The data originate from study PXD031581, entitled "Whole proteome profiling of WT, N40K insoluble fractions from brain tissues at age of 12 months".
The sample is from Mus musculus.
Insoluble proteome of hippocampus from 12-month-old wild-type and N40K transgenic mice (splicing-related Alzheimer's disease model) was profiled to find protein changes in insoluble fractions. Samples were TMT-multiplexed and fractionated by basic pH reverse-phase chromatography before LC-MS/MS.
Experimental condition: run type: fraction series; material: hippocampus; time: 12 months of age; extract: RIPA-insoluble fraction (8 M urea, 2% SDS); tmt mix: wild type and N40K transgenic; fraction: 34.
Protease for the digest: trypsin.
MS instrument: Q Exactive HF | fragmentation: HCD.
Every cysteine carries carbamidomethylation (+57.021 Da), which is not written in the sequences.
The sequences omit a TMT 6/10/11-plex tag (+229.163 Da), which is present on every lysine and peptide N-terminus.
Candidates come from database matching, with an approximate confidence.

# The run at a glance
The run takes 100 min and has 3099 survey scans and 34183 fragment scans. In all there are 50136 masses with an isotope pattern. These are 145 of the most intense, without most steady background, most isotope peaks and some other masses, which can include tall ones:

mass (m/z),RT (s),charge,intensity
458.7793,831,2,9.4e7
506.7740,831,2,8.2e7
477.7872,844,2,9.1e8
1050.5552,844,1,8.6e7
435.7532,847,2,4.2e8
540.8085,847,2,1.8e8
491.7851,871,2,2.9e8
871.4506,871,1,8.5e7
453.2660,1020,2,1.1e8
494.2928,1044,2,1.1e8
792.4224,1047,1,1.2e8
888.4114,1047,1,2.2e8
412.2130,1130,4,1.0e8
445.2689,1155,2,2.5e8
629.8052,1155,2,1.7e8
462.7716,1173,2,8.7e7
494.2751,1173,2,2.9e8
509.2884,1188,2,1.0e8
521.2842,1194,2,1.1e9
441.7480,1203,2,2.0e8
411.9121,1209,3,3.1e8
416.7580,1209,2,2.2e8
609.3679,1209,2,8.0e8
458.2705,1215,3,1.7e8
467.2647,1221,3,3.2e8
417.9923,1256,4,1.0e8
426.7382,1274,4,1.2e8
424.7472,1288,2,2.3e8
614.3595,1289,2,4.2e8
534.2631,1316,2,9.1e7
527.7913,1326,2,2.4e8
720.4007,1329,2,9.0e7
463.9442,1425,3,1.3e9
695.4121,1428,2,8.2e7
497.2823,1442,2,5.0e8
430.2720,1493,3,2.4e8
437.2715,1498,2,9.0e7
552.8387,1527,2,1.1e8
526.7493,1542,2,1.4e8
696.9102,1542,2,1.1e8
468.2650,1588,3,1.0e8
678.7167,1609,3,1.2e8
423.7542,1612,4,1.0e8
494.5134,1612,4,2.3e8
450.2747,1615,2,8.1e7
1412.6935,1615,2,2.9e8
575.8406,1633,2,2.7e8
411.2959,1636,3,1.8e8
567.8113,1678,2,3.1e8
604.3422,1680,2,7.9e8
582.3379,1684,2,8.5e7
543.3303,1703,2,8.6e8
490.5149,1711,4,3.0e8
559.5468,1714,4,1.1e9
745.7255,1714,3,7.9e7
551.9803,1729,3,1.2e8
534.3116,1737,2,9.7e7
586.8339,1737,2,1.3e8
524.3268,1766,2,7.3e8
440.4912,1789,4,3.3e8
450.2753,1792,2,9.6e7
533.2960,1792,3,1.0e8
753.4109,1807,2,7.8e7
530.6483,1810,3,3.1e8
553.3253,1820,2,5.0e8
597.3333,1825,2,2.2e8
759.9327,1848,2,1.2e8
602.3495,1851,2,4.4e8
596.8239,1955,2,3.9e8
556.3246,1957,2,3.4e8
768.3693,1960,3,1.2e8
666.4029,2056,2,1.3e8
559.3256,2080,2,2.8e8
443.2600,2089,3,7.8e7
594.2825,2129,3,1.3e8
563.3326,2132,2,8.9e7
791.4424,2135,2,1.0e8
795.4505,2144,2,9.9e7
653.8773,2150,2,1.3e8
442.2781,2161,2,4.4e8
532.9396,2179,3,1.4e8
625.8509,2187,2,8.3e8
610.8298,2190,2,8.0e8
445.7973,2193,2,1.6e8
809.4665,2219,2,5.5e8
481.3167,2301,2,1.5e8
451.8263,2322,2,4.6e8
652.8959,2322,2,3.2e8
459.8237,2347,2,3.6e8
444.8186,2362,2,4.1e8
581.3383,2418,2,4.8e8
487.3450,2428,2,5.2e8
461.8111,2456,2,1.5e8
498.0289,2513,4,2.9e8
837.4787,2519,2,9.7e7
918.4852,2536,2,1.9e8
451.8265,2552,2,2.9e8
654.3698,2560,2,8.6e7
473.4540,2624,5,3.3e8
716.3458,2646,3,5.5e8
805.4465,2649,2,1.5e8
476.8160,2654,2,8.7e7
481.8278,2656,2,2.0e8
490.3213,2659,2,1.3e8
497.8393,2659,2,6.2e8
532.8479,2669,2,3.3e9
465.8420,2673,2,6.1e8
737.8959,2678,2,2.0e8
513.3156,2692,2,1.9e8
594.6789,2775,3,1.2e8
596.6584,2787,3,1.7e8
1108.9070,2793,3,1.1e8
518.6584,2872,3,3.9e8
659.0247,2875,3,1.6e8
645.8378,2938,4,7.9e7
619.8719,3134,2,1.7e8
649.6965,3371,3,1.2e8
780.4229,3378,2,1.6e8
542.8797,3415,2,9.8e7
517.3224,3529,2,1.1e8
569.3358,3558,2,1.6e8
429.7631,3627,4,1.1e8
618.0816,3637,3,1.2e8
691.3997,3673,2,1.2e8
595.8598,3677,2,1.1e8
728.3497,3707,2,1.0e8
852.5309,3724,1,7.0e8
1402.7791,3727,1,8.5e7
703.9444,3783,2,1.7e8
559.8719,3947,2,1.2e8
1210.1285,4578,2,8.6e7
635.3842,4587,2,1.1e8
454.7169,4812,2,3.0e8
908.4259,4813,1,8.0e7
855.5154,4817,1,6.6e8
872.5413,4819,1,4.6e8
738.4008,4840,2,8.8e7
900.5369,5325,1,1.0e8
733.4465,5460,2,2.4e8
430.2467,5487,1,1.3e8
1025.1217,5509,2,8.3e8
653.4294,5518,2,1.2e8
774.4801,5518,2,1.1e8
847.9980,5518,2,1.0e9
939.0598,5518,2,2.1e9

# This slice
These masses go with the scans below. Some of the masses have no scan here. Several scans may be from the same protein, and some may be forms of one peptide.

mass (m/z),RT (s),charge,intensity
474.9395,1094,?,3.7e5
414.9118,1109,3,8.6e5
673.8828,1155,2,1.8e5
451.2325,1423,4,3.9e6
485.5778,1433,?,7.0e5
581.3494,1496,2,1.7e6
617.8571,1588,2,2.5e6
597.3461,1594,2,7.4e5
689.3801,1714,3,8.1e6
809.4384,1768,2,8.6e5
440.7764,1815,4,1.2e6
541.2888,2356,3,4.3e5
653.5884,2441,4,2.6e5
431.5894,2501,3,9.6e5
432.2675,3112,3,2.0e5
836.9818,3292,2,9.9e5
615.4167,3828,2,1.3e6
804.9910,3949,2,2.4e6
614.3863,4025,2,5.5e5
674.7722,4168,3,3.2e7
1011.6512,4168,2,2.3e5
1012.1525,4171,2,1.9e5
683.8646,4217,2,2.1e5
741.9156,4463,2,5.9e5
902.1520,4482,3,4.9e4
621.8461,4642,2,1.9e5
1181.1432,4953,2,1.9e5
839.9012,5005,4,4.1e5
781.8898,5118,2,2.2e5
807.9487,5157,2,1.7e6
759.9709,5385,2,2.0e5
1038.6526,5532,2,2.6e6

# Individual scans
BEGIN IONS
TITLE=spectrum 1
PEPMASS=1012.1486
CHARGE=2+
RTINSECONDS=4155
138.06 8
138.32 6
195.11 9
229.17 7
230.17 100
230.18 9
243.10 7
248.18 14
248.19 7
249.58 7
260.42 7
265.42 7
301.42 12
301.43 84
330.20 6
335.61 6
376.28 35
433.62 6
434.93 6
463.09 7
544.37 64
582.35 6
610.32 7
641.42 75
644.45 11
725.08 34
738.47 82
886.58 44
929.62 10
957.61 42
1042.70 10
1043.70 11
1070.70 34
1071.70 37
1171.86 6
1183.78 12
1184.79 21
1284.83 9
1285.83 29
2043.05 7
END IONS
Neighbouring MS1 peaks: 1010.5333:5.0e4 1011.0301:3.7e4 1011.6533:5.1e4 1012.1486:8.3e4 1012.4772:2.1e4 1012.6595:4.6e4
Candidate sequences:
1. GKLEAIITPPPAK with an M+1 precursor	99%
Source protein: Core histone macro-H2A.1 (Macroh2a1, Q9QZQ8)
Identified fragments: 195.11 (int(PP)) | 230.17 (cleaved tag) | 376.28 (y1) | 544.37 (y3) | 641.42 (y4) | 644.45 (b2) | 738.47 (y5) | 886.58 (b4) | 929.62 (a5) | 957.61 (b5) | 1042.70 (a6) | 1043.70 (a6 isotope) | 1070.70 (b6) | 1071.70 (b6 isotope) | 1183.78 (b7) | 1184.79 (b7 isotope) | 1284.83 (b8) | 1285.83 (b8 isotope)

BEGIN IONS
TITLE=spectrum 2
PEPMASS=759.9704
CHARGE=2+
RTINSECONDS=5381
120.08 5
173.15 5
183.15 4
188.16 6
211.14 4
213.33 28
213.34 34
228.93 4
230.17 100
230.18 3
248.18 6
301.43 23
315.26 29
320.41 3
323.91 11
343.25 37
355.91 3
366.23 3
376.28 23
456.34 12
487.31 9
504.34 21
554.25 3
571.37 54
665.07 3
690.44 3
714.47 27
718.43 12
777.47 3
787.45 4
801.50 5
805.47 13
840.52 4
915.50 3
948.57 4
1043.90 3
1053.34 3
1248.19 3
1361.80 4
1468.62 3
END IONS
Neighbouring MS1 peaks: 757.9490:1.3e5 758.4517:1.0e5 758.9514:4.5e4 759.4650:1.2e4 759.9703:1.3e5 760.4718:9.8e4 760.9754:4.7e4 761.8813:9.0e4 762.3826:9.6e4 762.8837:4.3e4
Candidate sequences:
1. LLDFSPIQK	99%
Source protein: X-linked retinitis pigmentosa GTPase regulator (Rpgr, Q9R0X5)
Identified fragments: 120.08 (imm. F) | 183.15 (int(PI-CO)) | 211.14 (int(PI)) | 230.17 (cleaved tag) | 315.26 (a1) | 343.25 (b1) | 376.28 (y1) | 456.34 (b2) | 487.31 (y2-NH3) | 504.34 (y2) | 571.37 (b3) | 690.44 (a4) | 714.47 (y4) | 718.43 (b4) | 777.47 (a5) | 787.45 (b5-H2O) | 801.50 (y5) | 805.47 (b5) | 948.57 (y6)

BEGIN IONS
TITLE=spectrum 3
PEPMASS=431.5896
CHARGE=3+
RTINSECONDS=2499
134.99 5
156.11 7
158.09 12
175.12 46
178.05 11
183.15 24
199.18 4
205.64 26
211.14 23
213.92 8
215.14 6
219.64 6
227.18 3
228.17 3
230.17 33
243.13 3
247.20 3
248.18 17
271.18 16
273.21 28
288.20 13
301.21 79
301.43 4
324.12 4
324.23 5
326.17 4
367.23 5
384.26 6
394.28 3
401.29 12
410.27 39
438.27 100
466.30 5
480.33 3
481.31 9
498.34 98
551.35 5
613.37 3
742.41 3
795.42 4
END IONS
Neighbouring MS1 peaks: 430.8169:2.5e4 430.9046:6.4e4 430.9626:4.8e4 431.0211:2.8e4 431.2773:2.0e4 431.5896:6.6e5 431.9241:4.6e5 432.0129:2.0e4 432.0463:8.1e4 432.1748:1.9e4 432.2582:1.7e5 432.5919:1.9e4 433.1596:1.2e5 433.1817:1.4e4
Candidate sequences:
1. AHLEDPLLR	99%
Source protein: A-kinase anchor protein 6 (Akap6, Q2VEB4)
Identified fragments: 158.09 (y1-NH3) | 175.12 (y1) | 183.15 (int(PL-CO)) | 199.18 (int(LL-CO)) | 211.14 (int(PL)) | 215.14 (int(LE-CO)) | 219.64 (b2(2+)) | 227.18 (int(LL)) | 230.17 (cleaved tag) | 243.13 (int(LE)) | 271.18 (y2-NH3) | 273.21 (a1) | 288.20 (y2) | 301.21 (b1) | 324.23 (int(PLL)) | 326.17 (int(DPL)) | 384.26 (y3-NH3) | 401.29 (y3) | 410.27 (a2) | 438.27 (b2) | 480.33 (y4-H2O) | 481.31 (y4-NH3) | 498.34 (y4) | 551.35 (b3) | 613.37 (y5) | 742.41 (y6) | 795.42 (b5)

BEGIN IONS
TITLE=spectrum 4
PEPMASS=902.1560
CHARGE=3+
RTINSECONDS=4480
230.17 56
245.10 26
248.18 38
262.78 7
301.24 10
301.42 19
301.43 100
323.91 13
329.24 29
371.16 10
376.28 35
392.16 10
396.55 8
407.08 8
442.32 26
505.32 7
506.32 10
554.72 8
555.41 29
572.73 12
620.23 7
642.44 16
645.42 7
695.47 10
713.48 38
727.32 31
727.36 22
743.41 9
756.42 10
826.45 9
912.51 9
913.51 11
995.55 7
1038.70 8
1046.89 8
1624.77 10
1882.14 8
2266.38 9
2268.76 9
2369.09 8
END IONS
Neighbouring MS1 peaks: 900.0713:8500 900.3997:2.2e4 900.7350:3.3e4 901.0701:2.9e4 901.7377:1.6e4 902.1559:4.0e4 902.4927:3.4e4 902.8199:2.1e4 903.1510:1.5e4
Candidate sequences: no reliable match

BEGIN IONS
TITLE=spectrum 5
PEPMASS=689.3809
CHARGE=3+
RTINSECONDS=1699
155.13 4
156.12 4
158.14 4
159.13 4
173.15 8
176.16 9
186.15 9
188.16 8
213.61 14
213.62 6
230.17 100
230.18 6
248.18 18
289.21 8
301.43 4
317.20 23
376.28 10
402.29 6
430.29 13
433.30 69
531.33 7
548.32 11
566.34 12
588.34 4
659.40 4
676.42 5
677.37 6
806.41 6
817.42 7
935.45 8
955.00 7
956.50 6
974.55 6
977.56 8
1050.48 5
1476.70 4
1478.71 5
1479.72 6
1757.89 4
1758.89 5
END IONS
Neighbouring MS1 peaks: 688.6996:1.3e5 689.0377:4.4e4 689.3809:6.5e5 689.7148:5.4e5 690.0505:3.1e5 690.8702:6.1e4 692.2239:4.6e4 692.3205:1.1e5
Candidate sequences:
1. SITQKDEEEDGK	99%
Source protein: Solute carrier family 12 member 2 (Slc12a2, P55012)
Identified fragments: 230.17 (cleaved tag) | 289.21 (a1) | 317.20 (b1) | 376.28 (y1) | 402.29 (a2) | 430.29 (b2) | 433.30 (y2) | 531.33 (b3) | 548.32 (y3) | 566.34 (b6(2+)) | 659.40 (b4) | 677.37 (y4) | 806.41 (y5) | 817.42 (b10(2+)) | 935.45 (y6) | 1050.48 (y7)

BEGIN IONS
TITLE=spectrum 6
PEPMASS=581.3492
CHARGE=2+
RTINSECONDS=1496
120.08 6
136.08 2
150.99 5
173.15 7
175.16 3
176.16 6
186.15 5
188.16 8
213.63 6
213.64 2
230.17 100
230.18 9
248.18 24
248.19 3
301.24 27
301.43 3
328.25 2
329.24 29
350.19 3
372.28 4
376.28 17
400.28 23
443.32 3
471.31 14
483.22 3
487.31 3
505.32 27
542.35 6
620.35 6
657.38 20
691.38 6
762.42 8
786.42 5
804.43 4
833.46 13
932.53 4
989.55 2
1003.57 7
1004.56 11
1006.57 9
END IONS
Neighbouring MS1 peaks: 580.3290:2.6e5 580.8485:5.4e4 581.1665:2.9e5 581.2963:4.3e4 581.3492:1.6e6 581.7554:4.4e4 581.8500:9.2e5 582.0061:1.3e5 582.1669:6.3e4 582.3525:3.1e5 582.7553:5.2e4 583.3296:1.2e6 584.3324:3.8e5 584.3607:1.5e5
Candidate sequences:
1. VAAADEK	99%
Source protein: Serine/threonine-protein kinase TAO3 (Taok3, Q8BYC6)
Identified fragments: 230.17 (cleaved tag) | 301.24 (a1) | 329.24 (b1) | 372.28 (a2) | 376.28 (y1) | 400.28 (b2) | 443.32 (a3) | 471.31 (b3) | 487.31 (y2-H2O) | 505.32 (y2) | 542.35 (b4) | 620.35 (y3) | 657.38 (b5) | 691.38 (y4) | 762.42 (y5) | 786.42 (b6) | 833.46 (y6)

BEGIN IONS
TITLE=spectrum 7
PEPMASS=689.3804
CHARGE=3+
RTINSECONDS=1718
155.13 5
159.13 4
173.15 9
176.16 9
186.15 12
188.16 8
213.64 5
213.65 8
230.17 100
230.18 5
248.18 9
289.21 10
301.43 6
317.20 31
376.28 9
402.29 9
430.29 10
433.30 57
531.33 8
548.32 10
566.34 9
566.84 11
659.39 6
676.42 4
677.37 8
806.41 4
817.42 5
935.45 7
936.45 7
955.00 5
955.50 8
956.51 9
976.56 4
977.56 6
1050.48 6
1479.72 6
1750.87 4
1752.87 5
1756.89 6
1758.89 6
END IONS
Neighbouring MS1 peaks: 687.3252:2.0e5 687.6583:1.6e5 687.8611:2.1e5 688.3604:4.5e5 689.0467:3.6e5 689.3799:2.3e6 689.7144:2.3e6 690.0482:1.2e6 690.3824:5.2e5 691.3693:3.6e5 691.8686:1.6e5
The same precursor as scan 5 and at about the same time. Shared peaks include that scan's b10(2+), y1, y2, y3, y4, y5, y6 and y7.
Candidate sequences:
1. SITQKDEEEDGK	99%
Source protein: Solute carrier family 12 member 2 (Slc12a2, P55012)
Identified fragments: 230.17 (cleaved tag) | 289.21 (a1) | 317.20 (b1) | 376.28 (y1) | 402.29 (a2) | 430.29 (b2) | 433.30 (y2) | 531.33 (b3) | 548.32 (y3) | 566.34 (b6(2+)) | 566.84 (b6(2+) isotope) | 659.39 (b4) | 677.37 (y4) | 806.41 (y5) | 817.42 (b10(2+)) | 935.45 (y6) | 936.45 (y6 isotope) | 1050.48 (y7)

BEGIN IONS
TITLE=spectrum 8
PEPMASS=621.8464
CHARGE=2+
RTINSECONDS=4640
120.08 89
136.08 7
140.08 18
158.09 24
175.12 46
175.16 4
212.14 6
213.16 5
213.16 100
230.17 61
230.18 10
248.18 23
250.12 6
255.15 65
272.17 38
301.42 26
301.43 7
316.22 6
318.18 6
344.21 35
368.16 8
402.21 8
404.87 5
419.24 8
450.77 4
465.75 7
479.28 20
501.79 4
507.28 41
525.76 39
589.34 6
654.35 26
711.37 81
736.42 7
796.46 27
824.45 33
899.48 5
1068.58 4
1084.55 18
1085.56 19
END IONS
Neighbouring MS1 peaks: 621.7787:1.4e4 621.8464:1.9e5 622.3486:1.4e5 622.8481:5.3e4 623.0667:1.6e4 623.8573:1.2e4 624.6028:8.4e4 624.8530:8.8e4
Candidate sequences:
1. NYFGLFPR	99%
Source protein: RelA-associated inhibitor (Ppp1r13l, Q5I1X5)
Identified fragments: 120.08 (imm. F) | 136.08 (imm. Y) | 158.09 (y1-NH3) | 175.12 (y1) | 230.17 (cleaved tag) | 255.15 (y2-NH3) | 272.17 (y2) | 316.22 (a1) | 318.18 (int(FGL)) | 344.21 (b1) | 368.16 (int(YFG)) | 402.21 (y3-NH3) | 419.24 (y3) | 479.28 (a2) | 507.28 (b2) | 589.34 (y5) | 654.35 (b3) | 711.37 (b4) | 736.42 (y6) | 796.46 (a5) | 824.45 (b5) | 899.48 (y7)

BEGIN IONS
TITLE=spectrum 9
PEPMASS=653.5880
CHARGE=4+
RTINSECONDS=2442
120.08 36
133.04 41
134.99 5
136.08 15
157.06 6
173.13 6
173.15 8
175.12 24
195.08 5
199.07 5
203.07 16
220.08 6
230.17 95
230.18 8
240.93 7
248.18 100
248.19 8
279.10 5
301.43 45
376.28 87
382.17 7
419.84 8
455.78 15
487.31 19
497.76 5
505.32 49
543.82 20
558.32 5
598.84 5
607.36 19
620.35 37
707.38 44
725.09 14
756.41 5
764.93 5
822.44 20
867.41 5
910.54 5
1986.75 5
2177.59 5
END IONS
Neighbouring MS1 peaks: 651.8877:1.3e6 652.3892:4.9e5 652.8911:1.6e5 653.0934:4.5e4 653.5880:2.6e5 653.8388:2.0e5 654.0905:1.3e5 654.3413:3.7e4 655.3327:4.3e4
Candidate sequences:
1. RREAVCIVLSDDTCSDEK	90%
Source protein: Transitional endoplasmic reticulum ATPase (Vcp, Q01853)
Identified fragments: 133.04 (imm. C(cam)) | 230.17 (cleaved tag) | 376.28 (y1) | 487.31 (y2-H2O) | 505.32 (y2) | 598.84 (b8-NH3(2+)) | 607.36 (b8(2+)) | 620.35 (y3) | 707.38 (y4) | 756.41 (b11-NH3(2+)) | 764.93 (b11(2+)) | 822.44 (b12(2+)) | 867.41 (y5)

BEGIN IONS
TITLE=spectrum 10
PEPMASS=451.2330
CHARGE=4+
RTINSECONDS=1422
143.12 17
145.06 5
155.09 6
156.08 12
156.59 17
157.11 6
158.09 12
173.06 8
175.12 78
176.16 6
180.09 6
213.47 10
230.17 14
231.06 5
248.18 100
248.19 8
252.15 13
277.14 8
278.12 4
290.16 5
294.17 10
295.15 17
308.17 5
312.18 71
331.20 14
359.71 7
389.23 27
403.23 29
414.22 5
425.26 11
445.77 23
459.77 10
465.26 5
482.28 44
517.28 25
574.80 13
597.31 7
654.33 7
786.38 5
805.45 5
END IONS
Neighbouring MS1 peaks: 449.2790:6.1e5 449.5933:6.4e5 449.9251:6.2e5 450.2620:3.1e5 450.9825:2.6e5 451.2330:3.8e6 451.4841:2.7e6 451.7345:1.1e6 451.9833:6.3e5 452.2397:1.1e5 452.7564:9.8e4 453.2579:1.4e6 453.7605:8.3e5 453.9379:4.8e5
Candidate sequences:
1. AAGADGTDLFNEVHR	60%
2. another sequence or form	40%
Source protein: Cytochrome b5 reductase 4 (Cyb5r4, Q3TDX8), if the peptide is right
Identified fragments: 156.59 (y2(2+)) | 157.11 (y1-H2O) | 158.09 (y1-NH3) | 175.12 (y1) | 230.17 (cleaved tag) | 294.17 (y2-H2O) | 295.15 (y2-NH3) | 312.18 (y2) | 482.28 (b4-H2O) | 597.31 (b5-H2O) | 654.33 (y5)

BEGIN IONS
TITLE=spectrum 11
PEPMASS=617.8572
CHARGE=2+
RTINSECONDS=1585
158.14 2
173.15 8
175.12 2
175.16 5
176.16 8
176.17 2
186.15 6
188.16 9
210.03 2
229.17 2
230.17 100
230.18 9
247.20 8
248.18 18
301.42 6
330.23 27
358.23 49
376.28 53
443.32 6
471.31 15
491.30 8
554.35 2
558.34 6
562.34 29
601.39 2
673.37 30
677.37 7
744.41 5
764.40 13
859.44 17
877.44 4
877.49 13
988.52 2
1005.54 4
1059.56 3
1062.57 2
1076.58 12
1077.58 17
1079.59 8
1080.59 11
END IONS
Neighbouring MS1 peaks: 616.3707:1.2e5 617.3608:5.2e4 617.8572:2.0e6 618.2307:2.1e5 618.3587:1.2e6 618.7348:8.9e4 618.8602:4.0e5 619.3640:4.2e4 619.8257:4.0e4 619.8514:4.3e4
Candidate sequences:
1. QLSDADK	99%
Source protein: Rho guanine nucleotide exchange factor TIAM1 (Tiam1, Q60610)
Identified fragments: 230.17 (cleaved tag) | 330.23 (a1) | 358.23 (b1) | 376.28 (y1) | 443.32 (a2) | 471.31 (b2) | 491.30 (y2) | 558.34 (b3) | 562.34 (y3) | 673.37 (b4) | 677.37 (y4) | 744.41 (b5) | 764.40 (y5) | 859.44 (b6) | 877.49 (y6)

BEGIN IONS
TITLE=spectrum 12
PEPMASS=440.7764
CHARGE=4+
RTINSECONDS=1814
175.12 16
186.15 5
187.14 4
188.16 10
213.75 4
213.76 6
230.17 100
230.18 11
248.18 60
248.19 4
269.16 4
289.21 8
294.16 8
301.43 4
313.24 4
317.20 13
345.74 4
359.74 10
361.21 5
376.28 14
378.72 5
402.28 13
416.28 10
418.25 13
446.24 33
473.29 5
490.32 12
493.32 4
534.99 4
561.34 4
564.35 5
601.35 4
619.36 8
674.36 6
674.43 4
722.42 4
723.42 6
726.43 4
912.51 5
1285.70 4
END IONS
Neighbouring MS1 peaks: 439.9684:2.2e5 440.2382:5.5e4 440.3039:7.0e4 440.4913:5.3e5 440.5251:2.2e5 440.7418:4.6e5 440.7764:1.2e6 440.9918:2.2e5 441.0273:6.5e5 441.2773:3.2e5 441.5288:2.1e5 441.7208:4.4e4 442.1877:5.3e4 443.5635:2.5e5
Candidate sequences:
1. MKLPGRENK	99%
Source protein: Large ribosomal subunit protein eL18 (Rpl18, P35980)
Identified fragments: 230.17 (cleaved tag) | 359.74 (b2(2+)) | 361.21 (b1) | 376.28 (y1) | 416.28 (b3(2+)) | 473.29 (y2-NH3) | 490.32 (y2) | 493.32 (b5(2+)) | 601.35 (y3-H2O) | 619.36 (y3) | 912.51 (y6-NH3)

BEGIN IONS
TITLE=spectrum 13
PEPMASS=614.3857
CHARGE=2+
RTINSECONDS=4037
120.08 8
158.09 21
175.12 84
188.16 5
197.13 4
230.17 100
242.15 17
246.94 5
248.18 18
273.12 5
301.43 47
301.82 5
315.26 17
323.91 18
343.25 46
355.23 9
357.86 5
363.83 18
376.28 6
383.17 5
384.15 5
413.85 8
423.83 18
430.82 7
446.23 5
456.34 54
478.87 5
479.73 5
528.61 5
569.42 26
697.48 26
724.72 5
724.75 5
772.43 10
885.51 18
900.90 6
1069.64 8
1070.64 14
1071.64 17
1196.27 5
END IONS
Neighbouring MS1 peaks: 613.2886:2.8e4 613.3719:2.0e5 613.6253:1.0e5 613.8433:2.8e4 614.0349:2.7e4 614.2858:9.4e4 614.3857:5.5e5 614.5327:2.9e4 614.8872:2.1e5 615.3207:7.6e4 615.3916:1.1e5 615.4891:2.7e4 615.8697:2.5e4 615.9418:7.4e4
Candidate sequences:
1. LLLQLQDR	95%
Source protein: Differentially expressed in FDCP 8 (Def8, Q99J78)
Identified fragments: 158.09 (y1-NH3) | 175.12 (y1) | 230.17 (cleaved tag) | 242.15 (int(LQ)) | 273.12 (y2-NH3) | 315.26 (a1) | 343.25 (b1) | 355.23 (int(LLQ)) | 456.34 (b2) | 569.42 (b3) | 697.48 (b4) | 772.43 (y6) | 885.51 (y7)

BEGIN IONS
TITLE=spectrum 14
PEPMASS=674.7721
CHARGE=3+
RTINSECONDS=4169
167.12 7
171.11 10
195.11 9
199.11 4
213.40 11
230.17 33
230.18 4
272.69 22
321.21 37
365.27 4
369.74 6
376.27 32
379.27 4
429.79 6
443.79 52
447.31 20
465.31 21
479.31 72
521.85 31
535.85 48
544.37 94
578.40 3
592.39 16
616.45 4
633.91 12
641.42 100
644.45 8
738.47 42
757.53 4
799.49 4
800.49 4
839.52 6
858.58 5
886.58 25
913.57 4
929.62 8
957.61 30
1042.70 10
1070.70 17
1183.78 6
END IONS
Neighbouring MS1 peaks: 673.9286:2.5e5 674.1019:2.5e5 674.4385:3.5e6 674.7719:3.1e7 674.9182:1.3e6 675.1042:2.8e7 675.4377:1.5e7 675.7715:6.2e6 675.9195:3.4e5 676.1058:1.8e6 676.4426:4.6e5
Candidate sequences:
1. GKLEAIITPPPAK	99%
Source protein: Core histone macro-H2A.1 (Macroh2a1, Q9QZQ8)
Identified fragments: 167.12 (int(PP-CO)) | 171.11 (int(TP-CO)) | 195.11 (int(PP)) | 199.11 (int(TP)) | 230.17 (cleaved tag) | 272.69 (y3(2+)) | 321.21 (y4(2+)) | 369.74 (y5(2+)) | 376.27 (y1) | 379.27 (b3(2+)) | 443.79 (b4(2+)) | 447.31 (y2) | 479.31 (b5(2+)) | 535.85 (b6(2+)) | 544.37 (y3) | 592.39 (b7(2+)) | 616.45 (a2) | 633.91 (b8-H2O(2+)) | 641.42 (y4) | 644.45 (b2) | 738.47 (y5) | 757.53 (b3) | 839.52 (y6) | 858.58 (a4) | 886.58 (b4) | 929.62 (a5) | 957.61 (b5) | 1042.70 (a6) | 1070.70 (b6) | 1183.78 (b7)

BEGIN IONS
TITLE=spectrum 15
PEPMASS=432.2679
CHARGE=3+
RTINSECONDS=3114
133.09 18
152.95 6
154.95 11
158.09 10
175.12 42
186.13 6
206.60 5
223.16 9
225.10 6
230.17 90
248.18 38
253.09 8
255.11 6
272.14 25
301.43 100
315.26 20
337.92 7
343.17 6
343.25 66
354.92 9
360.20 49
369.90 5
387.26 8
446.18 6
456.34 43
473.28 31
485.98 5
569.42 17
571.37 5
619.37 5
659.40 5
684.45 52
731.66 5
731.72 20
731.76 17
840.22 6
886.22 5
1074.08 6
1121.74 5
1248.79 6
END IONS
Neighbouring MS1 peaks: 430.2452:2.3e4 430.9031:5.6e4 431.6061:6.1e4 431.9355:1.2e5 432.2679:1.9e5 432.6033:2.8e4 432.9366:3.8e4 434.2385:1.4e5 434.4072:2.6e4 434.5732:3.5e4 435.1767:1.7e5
Candidate sequences:
1. LLLDHLANR with an M+1 precursor	99%
Source protein: Neurogenic locus notch homolog protein 3 (Notch3, Q61982)
Identified fragments: 158.09 (y1-NH3) | 175.12 (y1) | 225.10 (int(DH-CO)) | 230.17 (cleaved tag) | 253.09 (int(DH)) | 272.14 (y2-NH3) | 315.26 (a1) | 343.17 (y3-NH3) | 343.25 (b1) | 360.20 (y3) | 456.34 (b2) | 473.28 (y4) | 569.42 (b3) | 684.45 (b4)

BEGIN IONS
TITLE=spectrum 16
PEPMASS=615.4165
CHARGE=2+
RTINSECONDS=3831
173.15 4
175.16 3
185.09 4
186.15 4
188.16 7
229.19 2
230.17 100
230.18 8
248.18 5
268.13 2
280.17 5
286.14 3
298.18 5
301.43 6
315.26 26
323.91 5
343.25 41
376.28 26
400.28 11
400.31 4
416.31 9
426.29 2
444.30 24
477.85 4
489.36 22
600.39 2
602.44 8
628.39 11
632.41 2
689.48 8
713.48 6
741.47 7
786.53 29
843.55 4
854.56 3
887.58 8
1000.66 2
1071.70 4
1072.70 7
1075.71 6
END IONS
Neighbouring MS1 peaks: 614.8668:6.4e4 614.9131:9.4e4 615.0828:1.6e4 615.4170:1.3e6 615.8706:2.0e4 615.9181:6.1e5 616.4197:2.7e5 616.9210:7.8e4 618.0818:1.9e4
Candidate sequences:
1. LTPSILK	50%
2. LTPSLLK	50%
Source protein: Clavesin-1 (Clvs1, Q9D4C9)
Identified fragments (best match): 185.09 (int(PS)) | 230.17 (cleaved tag) | 268.13 (int(TPS-H2O)) | 280.17 (int(PSI-H2O)) | 286.14 (int(TPS)) | 298.18 (int(PSI)) | 315.26 (a1) | 343.25 (b1) | 376.28 (y1) | 416.31 (a2) | 426.29 (b2-H2O) | 444.30 (b2) | 489.36 (y2) | 600.39 (a4) | 602.44 (y3) | 628.39 (b4) | 689.48 (y4) | 713.48 (a5) | 741.47 (b5) | 786.53 (y5) | 854.56 (b6) | 887.58 (y6)

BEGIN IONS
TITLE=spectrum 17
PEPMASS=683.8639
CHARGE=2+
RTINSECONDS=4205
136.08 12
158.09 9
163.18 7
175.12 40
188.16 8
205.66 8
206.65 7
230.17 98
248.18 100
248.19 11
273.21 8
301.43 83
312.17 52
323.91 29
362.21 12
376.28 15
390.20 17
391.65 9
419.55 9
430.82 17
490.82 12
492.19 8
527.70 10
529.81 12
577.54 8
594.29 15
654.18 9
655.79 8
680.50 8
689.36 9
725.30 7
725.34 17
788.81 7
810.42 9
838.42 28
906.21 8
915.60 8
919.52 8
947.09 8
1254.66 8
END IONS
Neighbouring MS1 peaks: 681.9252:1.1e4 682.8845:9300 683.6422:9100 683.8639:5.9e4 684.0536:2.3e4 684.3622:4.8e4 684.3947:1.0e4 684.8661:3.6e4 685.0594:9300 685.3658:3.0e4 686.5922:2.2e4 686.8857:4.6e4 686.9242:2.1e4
Candidate sequences:
1. CFGMLLSPGR	98%
Source protein: Rab GTPase-activating protein 1-like (Rabgap1l, A6H6A9)
Identified fragments: 158.09 (y1-NH3) | 175.12 (y1) | 230.17 (cleaved tag) | 312.17 (y3-NH3) | 362.21 (a1) | 390.20 (b1) | 594.29 (b3) | 725.34 (b4) | 810.42 (a5) | 838.42 (b5)

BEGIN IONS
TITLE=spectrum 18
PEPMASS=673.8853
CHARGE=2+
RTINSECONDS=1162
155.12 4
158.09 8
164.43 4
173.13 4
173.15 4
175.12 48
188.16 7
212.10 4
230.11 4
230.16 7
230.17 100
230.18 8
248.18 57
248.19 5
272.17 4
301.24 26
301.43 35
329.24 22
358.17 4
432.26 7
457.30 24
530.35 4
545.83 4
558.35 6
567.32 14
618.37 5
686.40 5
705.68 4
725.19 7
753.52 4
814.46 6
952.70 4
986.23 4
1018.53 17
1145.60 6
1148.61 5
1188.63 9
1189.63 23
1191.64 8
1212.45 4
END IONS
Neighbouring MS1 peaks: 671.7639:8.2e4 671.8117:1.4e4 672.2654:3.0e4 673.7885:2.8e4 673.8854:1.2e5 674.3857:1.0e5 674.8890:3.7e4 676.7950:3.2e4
Candidate sequences:
1. VQTQQTGTVR	99%
Source protein: Protein fem-1 homolog B (Fem1b, Q9Z2G0)
Identified fragments: 158.09 (y1-NH3) | 175.12 (y1) | 230.17 (cleaved tag) | 301.24 (a1) | 329.24 (b1) | 358.17 (int(QTQ)) | 432.26 (y4) | 457.30 (b2) | 530.35 (a3) | 558.35 (b3) | 686.40 (b4) | 814.46 (b5) | 1018.53 (y9)

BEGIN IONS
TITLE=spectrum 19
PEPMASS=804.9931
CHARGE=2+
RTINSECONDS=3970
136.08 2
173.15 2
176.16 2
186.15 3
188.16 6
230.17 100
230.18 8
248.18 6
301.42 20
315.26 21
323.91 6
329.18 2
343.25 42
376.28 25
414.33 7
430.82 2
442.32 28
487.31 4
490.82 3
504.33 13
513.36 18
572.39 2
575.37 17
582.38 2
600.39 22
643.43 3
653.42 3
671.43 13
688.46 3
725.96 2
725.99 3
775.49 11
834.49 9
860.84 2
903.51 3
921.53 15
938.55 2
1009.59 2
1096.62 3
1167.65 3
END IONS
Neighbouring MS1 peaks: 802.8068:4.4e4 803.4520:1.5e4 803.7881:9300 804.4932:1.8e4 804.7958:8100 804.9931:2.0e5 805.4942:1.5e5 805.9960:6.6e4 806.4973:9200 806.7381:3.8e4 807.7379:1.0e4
Candidate sequences:
1. LVASAYSIAQK	99%
Source protein: 3'(2'),5'-bisphosphate nucleotidase 1 (Bpnt1, Q9Z0S1)
Identified fragments: 136.08 (imm. Y) | 230.17 (cleaved tag) | 315.26 (a1) | 329.18 (int(VASA)) | 343.25 (b1) | 376.28 (y1) | 414.33 (a2) | 442.32 (b2) | 487.31 (y2-NH3) | 504.33 (y2) | 513.36 (b3) | 572.39 (a4) | 575.37 (y3) | 582.38 (b4-H2O) | 600.39 (b4) | 643.43 (a5) | 653.42 (b5-H2O) | 671.43 (b5) | 688.46 (y4) | 775.49 (y5) | 834.49 (b6) | 903.51 (b7-H2O) | 921.53 (b7) | 938.55 (y6) | 1009.59 (y7) | 1096.62 (y8) | 1167.65 (y9)

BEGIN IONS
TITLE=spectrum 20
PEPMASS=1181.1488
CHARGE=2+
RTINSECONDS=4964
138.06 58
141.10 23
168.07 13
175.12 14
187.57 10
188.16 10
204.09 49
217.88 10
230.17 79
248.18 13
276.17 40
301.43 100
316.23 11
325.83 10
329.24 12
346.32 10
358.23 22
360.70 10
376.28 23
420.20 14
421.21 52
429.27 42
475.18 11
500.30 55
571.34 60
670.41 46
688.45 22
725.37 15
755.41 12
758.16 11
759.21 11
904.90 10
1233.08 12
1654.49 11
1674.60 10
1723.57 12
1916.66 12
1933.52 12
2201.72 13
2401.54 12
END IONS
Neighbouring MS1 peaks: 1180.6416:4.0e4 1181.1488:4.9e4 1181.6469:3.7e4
Candidate sequences:
1. QAAAVALTDEPDFDGAALK	70%
2. another sequence or form	30%
Source protein: Something about silencing protein 10 (Utp3, Q9JI13), if the peptide is right
Identified fragments: 230.17 (cleaved tag) | 358.23 (b1) | 376.28 (y1) | 429.27 (b2) | 475.18 (int(PDFD)) | 500.30 (b3) | 571.34 (b4) | 670.41 (b5) | 688.45 (y5)

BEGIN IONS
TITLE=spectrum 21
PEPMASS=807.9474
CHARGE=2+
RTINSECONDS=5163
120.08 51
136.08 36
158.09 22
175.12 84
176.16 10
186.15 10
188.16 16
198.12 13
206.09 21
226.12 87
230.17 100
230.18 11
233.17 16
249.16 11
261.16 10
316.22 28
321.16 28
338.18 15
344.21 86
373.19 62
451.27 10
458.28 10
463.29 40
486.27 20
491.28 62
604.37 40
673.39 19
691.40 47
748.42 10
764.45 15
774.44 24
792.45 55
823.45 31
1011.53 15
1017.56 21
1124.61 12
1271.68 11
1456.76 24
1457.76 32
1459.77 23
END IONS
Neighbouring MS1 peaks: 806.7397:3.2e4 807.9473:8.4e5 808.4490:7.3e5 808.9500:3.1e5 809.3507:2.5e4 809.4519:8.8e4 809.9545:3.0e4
Candidate sequences:
1. NFLSTPQFLYR	99%
Source protein: Derlin-1 (Derl1, Q99J56)
Identified fragments: 120.08 (imm. F) | 136.08 (imm. Y) | 158.09 (y1-NH3) | 175.12 (y1) | 198.12 (int(PQ-CO)) | 226.12 (int(PQ)) | 230.17 (cleaved tag) | 233.17 (int(FL-CO)) | 261.16 (int(FL)) | 316.22 (a1) | 321.16 (y2-NH3) | 338.18 (y2) | 344.21 (b1) | 373.19 (int(PQF)) | 451.27 (y3) | 463.29 (a2) | 486.27 (int(PQFL)) | 491.28 (b2) | 604.37 (b3) | 673.39 (b4-H2O) | 691.40 (b4) | 764.45 (a5) | 774.44 (b5-H2O) | 792.45 (b5) | 823.45 (y6) | 1011.53 (y8) | 1017.56 (b7) | 1124.61 (y9) | 1271.68 (y10)

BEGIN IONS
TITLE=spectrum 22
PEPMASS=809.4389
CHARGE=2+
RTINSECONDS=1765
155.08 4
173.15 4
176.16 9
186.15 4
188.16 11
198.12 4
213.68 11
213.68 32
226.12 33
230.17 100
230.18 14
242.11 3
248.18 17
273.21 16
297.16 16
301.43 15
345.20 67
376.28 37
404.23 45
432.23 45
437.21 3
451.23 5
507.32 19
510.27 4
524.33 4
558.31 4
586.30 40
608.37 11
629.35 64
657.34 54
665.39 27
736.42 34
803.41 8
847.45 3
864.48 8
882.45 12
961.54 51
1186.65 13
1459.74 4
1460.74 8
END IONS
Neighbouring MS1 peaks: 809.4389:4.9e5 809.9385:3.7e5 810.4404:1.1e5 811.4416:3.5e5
Candidate sequences:
1. DSPGAPQAGTMK	99%
Source protein: Glutamate-rich protein 5 (Erich5, Q8K0S2)
Identified fragments: 155.08 (int(PG)) | 198.12 (int(PQ-CO)) | 226.12 (int(PQ)) | 230.17 (cleaved tag) | 242.11 (int(SPG)) | 297.16 (int(APQ)) | 345.20 (b1) | 376.28 (y1) | 404.23 (a2) | 432.23 (b2) | 451.23 (int(PGAPQ)) | 507.32 (y2) | 558.31 (a4) | 586.30 (b4) | 608.37 (y3) | 629.35 (a5) | 657.34 (b5) | 665.39 (y4) | 736.42 (y5) | 847.45 (y6-NH3) | 864.48 (y6) | 882.45 (b7) | 961.54 (y7) | 1186.65 (y10)

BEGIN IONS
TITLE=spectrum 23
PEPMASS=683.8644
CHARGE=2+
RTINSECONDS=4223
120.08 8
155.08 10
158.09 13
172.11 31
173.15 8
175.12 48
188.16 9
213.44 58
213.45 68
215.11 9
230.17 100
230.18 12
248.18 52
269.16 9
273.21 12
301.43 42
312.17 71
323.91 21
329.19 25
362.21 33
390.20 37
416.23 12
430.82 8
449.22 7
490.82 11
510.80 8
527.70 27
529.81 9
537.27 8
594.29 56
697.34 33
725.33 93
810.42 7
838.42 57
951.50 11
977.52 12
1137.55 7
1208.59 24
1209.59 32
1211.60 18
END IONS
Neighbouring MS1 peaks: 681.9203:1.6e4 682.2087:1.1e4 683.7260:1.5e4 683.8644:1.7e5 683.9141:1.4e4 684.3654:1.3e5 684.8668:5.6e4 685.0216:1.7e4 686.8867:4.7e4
The same precursor as scan 17 and at about the same time. Recurring here: that scan's b1, b3, b4, b5 and y1.
Candidate sequences:
1. CFGMLLSPGR	99%
Source protein: Rab GTPase-activating protein 1-like (Rabgap1l, A6H6A9)
Identified fragments: 120.08 (imm. F) | 155.08 (int(PG)) | 158.09 (y1-NH3) | 175.12 (y1) | 215.11 (y2-NH3) | 230.17 (cleaved tag) | 312.17 (y3-NH3) | 329.19 (y3) | 362.21 (a1) | 390.20 (b1) | 416.23 (y4) | 449.22 (int(FGML)) | 537.27 (b2) | 594.29 (b3) | 697.34 (a4) | 725.33 (b4) | 810.42 (a5) | 838.42 (b5) | 951.50 (b6) | 977.52 (y9)

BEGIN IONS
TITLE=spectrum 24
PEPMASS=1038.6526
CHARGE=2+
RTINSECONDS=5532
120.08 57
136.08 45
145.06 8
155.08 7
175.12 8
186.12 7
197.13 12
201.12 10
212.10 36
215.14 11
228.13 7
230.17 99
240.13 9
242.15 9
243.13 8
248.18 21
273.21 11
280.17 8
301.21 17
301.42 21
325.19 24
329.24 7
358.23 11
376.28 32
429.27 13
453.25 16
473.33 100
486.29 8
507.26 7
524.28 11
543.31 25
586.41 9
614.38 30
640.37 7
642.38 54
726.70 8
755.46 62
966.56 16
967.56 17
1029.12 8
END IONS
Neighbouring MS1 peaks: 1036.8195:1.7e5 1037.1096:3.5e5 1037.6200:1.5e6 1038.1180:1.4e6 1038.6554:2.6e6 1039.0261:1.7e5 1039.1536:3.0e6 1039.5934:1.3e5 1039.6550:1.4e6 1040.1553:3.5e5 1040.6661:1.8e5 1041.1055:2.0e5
Candidate sequences:
1. AQGGVLPNIQAVLLPK	99%
Source protein: Histone H2A type 1-B (H2ac4, C0HKE1) (or a close relative)
Identified fragments: 230.17 (cleaved tag) | 273.21 (a1) | 301.21 (b1) | 325.19 (int(LPN)) | 376.28 (y1) | 429.27 (b2) | 453.25 (int(PNIQ)) | 473.33 (y2) | 486.29 (b3) | 524.28 (int(PNIQA)) | 543.31 (b4) | 586.41 (y3) | 614.38 (a5) | 642.38 (b5) | 755.46 (b6) | 966.56 (b8) | 967.56 (b8 isotope)

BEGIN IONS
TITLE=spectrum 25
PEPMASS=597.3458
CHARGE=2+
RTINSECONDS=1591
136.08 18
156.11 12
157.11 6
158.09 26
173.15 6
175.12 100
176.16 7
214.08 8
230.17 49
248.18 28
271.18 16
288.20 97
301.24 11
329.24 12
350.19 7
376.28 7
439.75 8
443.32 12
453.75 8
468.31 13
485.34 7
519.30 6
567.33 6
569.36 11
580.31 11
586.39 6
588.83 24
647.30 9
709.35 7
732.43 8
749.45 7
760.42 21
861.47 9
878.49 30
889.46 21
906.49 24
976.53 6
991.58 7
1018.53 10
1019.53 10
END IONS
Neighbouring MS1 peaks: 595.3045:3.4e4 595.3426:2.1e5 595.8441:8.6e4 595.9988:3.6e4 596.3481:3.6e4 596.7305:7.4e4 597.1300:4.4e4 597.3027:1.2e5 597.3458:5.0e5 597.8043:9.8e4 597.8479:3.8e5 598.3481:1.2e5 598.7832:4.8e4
Candidate sequences:
1. VREYELR	99%
Source protein: Large ribosomal subunit protein uL5 (Rpl11, Q9CXW4)
Identified fragments: 136.08 (imm. Y) | 157.11 (y1-H2O) | 158.09 (y1-NH3) | 175.12 (y1) | 230.17 (cleaved tag) | 271.18 (y2-NH3) | 288.20 (y2) | 301.24 (a1) | 329.24 (b1) | 453.75 (b5(2+)) | 468.31 (b2-NH3) | 485.34 (b2) | 580.31 (y4) | 586.39 (a3) | 588.83 (p-NH3(2+)) | 709.35 (y5) | 760.42 (b4-NH3) | 878.49 (a5) | 889.46 (b5-NH3) | 906.49 (b5)

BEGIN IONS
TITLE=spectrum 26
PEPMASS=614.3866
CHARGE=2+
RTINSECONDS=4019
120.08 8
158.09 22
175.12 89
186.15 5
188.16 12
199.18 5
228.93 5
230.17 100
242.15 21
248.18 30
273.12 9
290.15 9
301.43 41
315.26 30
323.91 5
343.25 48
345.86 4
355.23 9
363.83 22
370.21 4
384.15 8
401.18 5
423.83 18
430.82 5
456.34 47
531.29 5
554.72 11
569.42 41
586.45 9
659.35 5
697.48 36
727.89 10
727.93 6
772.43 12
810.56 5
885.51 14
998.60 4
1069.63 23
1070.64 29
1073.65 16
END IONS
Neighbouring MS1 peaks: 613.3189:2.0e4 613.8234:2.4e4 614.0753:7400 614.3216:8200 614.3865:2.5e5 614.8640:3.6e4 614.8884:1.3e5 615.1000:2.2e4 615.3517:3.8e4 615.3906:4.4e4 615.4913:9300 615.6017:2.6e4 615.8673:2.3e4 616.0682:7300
The same precursor as scan 13 and at about the same time. Shared peaks include that scan's b1, b2, b3, b4, y1, y6 and y7.
Candidate sequences:
1. LLLQLQDR	99%
Source protein: Differentially expressed in FDCP 8 (Def8, Q99J78)
Identified fragments: 158.09 (y1-NH3) | 175.12 (y1) | 230.17 (cleaved tag) | 242.15 (int(LQ)) | 273.12 (y2-NH3) | 290.15 (y2) | 315.26 (a1) | 343.25 (b1) | 355.23 (int(LLQ)) | 370.21 (int(QLQ)) | 401.18 (y3-NH3) | 456.34 (b2) | 531.29 (y4) | 569.42 (b3) | 659.35 (y5) | 697.48 (b4) | 772.43 (y6) | 810.56 (b5) | 885.51 (y7)

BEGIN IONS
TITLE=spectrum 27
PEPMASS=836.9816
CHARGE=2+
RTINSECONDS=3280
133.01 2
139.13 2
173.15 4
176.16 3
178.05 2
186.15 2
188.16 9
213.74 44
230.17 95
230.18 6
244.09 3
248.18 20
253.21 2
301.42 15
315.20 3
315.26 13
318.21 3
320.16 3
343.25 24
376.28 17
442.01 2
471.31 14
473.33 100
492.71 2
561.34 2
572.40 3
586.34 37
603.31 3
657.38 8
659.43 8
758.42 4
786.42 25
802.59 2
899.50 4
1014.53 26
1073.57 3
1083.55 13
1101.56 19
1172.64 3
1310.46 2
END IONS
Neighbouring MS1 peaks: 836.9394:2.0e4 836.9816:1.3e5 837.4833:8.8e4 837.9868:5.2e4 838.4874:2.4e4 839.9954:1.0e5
Candidate sequences:
1. LQDAELDSVPK	99%
Source protein: Synaptosomal-associated protein 29 (Snap29, Q9ERB0)
Identified fragments: 230.17 (cleaved tag) | 244.09 (int(QD)) | 315.26 (a1) | 343.25 (b1) | 376.28 (y1) | 471.31 (b2) | 473.33 (y2) | 572.40 (y3) | 586.34 (b3) | 657.38 (b4) | 659.43 (y4) | 758.42 (a5) | 786.42 (b5) | 899.50 (b6) | 1014.53 (b7) | 1073.57 (a8) | 1083.55 (b8-H2O) | 1101.56 (b8)

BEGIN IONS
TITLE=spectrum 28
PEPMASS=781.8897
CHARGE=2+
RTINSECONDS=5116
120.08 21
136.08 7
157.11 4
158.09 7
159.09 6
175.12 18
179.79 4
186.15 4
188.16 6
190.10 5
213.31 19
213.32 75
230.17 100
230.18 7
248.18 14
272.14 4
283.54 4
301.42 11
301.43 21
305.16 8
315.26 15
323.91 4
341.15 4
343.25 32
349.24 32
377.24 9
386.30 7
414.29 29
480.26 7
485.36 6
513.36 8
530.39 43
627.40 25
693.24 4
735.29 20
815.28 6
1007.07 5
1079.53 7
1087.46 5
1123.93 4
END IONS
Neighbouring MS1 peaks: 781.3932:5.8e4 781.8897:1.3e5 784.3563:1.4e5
Candidate sequences: unknown

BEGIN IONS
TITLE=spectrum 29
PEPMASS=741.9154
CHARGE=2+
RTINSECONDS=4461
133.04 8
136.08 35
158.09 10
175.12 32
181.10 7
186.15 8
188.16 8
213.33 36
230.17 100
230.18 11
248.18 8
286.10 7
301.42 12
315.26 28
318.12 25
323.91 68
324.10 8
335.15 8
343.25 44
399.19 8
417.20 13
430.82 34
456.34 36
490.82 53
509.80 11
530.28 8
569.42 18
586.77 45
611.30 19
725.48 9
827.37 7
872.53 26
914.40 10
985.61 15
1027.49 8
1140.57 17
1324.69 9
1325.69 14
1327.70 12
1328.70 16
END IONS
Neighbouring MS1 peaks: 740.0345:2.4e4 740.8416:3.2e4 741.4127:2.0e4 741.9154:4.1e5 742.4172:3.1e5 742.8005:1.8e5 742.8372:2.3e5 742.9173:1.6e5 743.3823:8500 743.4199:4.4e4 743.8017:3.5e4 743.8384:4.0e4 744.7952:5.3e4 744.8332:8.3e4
Candidate sequences:
1. LLLSSELYCR	99%
Source protein: Calmodulin-regulated spectrin-associated protein 1 (Camsap1, A2AHC3)
Identified fragments: 133.04 (imm. C(cam)) | 136.08 (imm. Y) | 158.09 (y1-NH3) | 175.12 (y1) | 230.17 (cleaved tag) | 315.26 (a1) | 318.12 (y2-NH3) | 324.10 (int(YC)) | 335.15 (y2) | 343.25 (b1) | 417.20 (int(LSSE)) | 456.34 (b2) | 569.42 (b3) | 611.30 (y4) | 725.48 (b5-H2O) | 827.37 (y6) | 872.53 (b6) | 914.40 (y7) | 985.61 (b7) | 1027.49 (y8) | 1140.57 (y9)

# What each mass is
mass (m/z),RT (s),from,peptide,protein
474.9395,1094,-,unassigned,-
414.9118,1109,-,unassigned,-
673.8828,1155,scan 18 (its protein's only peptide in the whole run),VQTQQTGTVR,Fem1b (rests on one peptide)
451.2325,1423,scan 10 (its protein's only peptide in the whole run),AAGADGTDLFNEVHR (uncertain),"Cyb5r4, if the peptide is right (rests on one peptide)"
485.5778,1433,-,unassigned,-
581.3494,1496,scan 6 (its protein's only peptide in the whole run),VAAADEK,Taok3 (rests on one peptide)
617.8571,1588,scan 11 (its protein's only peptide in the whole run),QLSDADK,Tiam1 (rests on one peptide)
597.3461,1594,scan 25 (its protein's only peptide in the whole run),VREYELR,Rpl11 (rests on one peptide)
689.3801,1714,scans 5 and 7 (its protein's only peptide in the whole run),SITQKDEEEDGK,Slc12a2 (rests on one peptide)
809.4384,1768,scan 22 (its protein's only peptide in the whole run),DSPGAPQAGTMK,Erich5 (rests on one peptide)
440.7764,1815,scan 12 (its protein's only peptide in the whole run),MKLPGRENK,Rpl18 (rests on one peptide)
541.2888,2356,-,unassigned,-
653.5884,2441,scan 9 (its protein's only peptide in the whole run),RREAVCIVLSDDTCSDEK,Vcp (rests on one peptide)
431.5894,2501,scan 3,AHLEDPLLR,Akap6
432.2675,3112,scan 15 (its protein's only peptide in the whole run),LLLDHLANR with an M+1 precursor,Notch3 (rests on one peptide)
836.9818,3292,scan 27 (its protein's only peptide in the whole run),LQDAELDSVPK,Snap29 (rests on one peptide)
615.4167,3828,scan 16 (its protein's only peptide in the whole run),LTPSILK (I or L uncertain),Clvs1 (rests on one peptide)
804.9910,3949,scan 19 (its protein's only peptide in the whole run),LVASAYSIAQK,Bpnt1 (rests on one peptide)
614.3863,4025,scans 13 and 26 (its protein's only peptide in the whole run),LLLQLQDR,Def8 (rests on one peptide)
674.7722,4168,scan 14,GKLEAIITPPPAK,Macroh2a1
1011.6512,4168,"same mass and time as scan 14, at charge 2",GKLEAIITPPPAK,Macroh2a1
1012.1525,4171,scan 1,GKLEAIITPPPAK with an M+1 precursor,Macroh2a1
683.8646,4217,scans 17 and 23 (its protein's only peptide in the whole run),CFGMLLSPGR,Rabgap1l (rests on one peptide)
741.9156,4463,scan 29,LLLSSELYCR,Camsap1
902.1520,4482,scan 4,unassigned,-
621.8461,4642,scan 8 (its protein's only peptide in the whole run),NYFGLFPR,Ppp1r13l (rests on one peptide)
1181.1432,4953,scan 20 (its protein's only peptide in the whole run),QAAAVALTDEPDFDGAALK (uncertain),"Utp3, if the peptide is right (rests on one peptide)"
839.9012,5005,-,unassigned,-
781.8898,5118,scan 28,unassigned,-
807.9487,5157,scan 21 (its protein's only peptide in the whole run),NFLSTPQFLYR,Derl1 (rests on one peptide)
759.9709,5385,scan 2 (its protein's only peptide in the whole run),LLDFSPIQK,Rpgr (rests on one peptide)
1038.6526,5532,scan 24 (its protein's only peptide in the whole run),AQGGVLPNIQAVLLPK,H2ac4 (or a close relative) (rests on one peptide)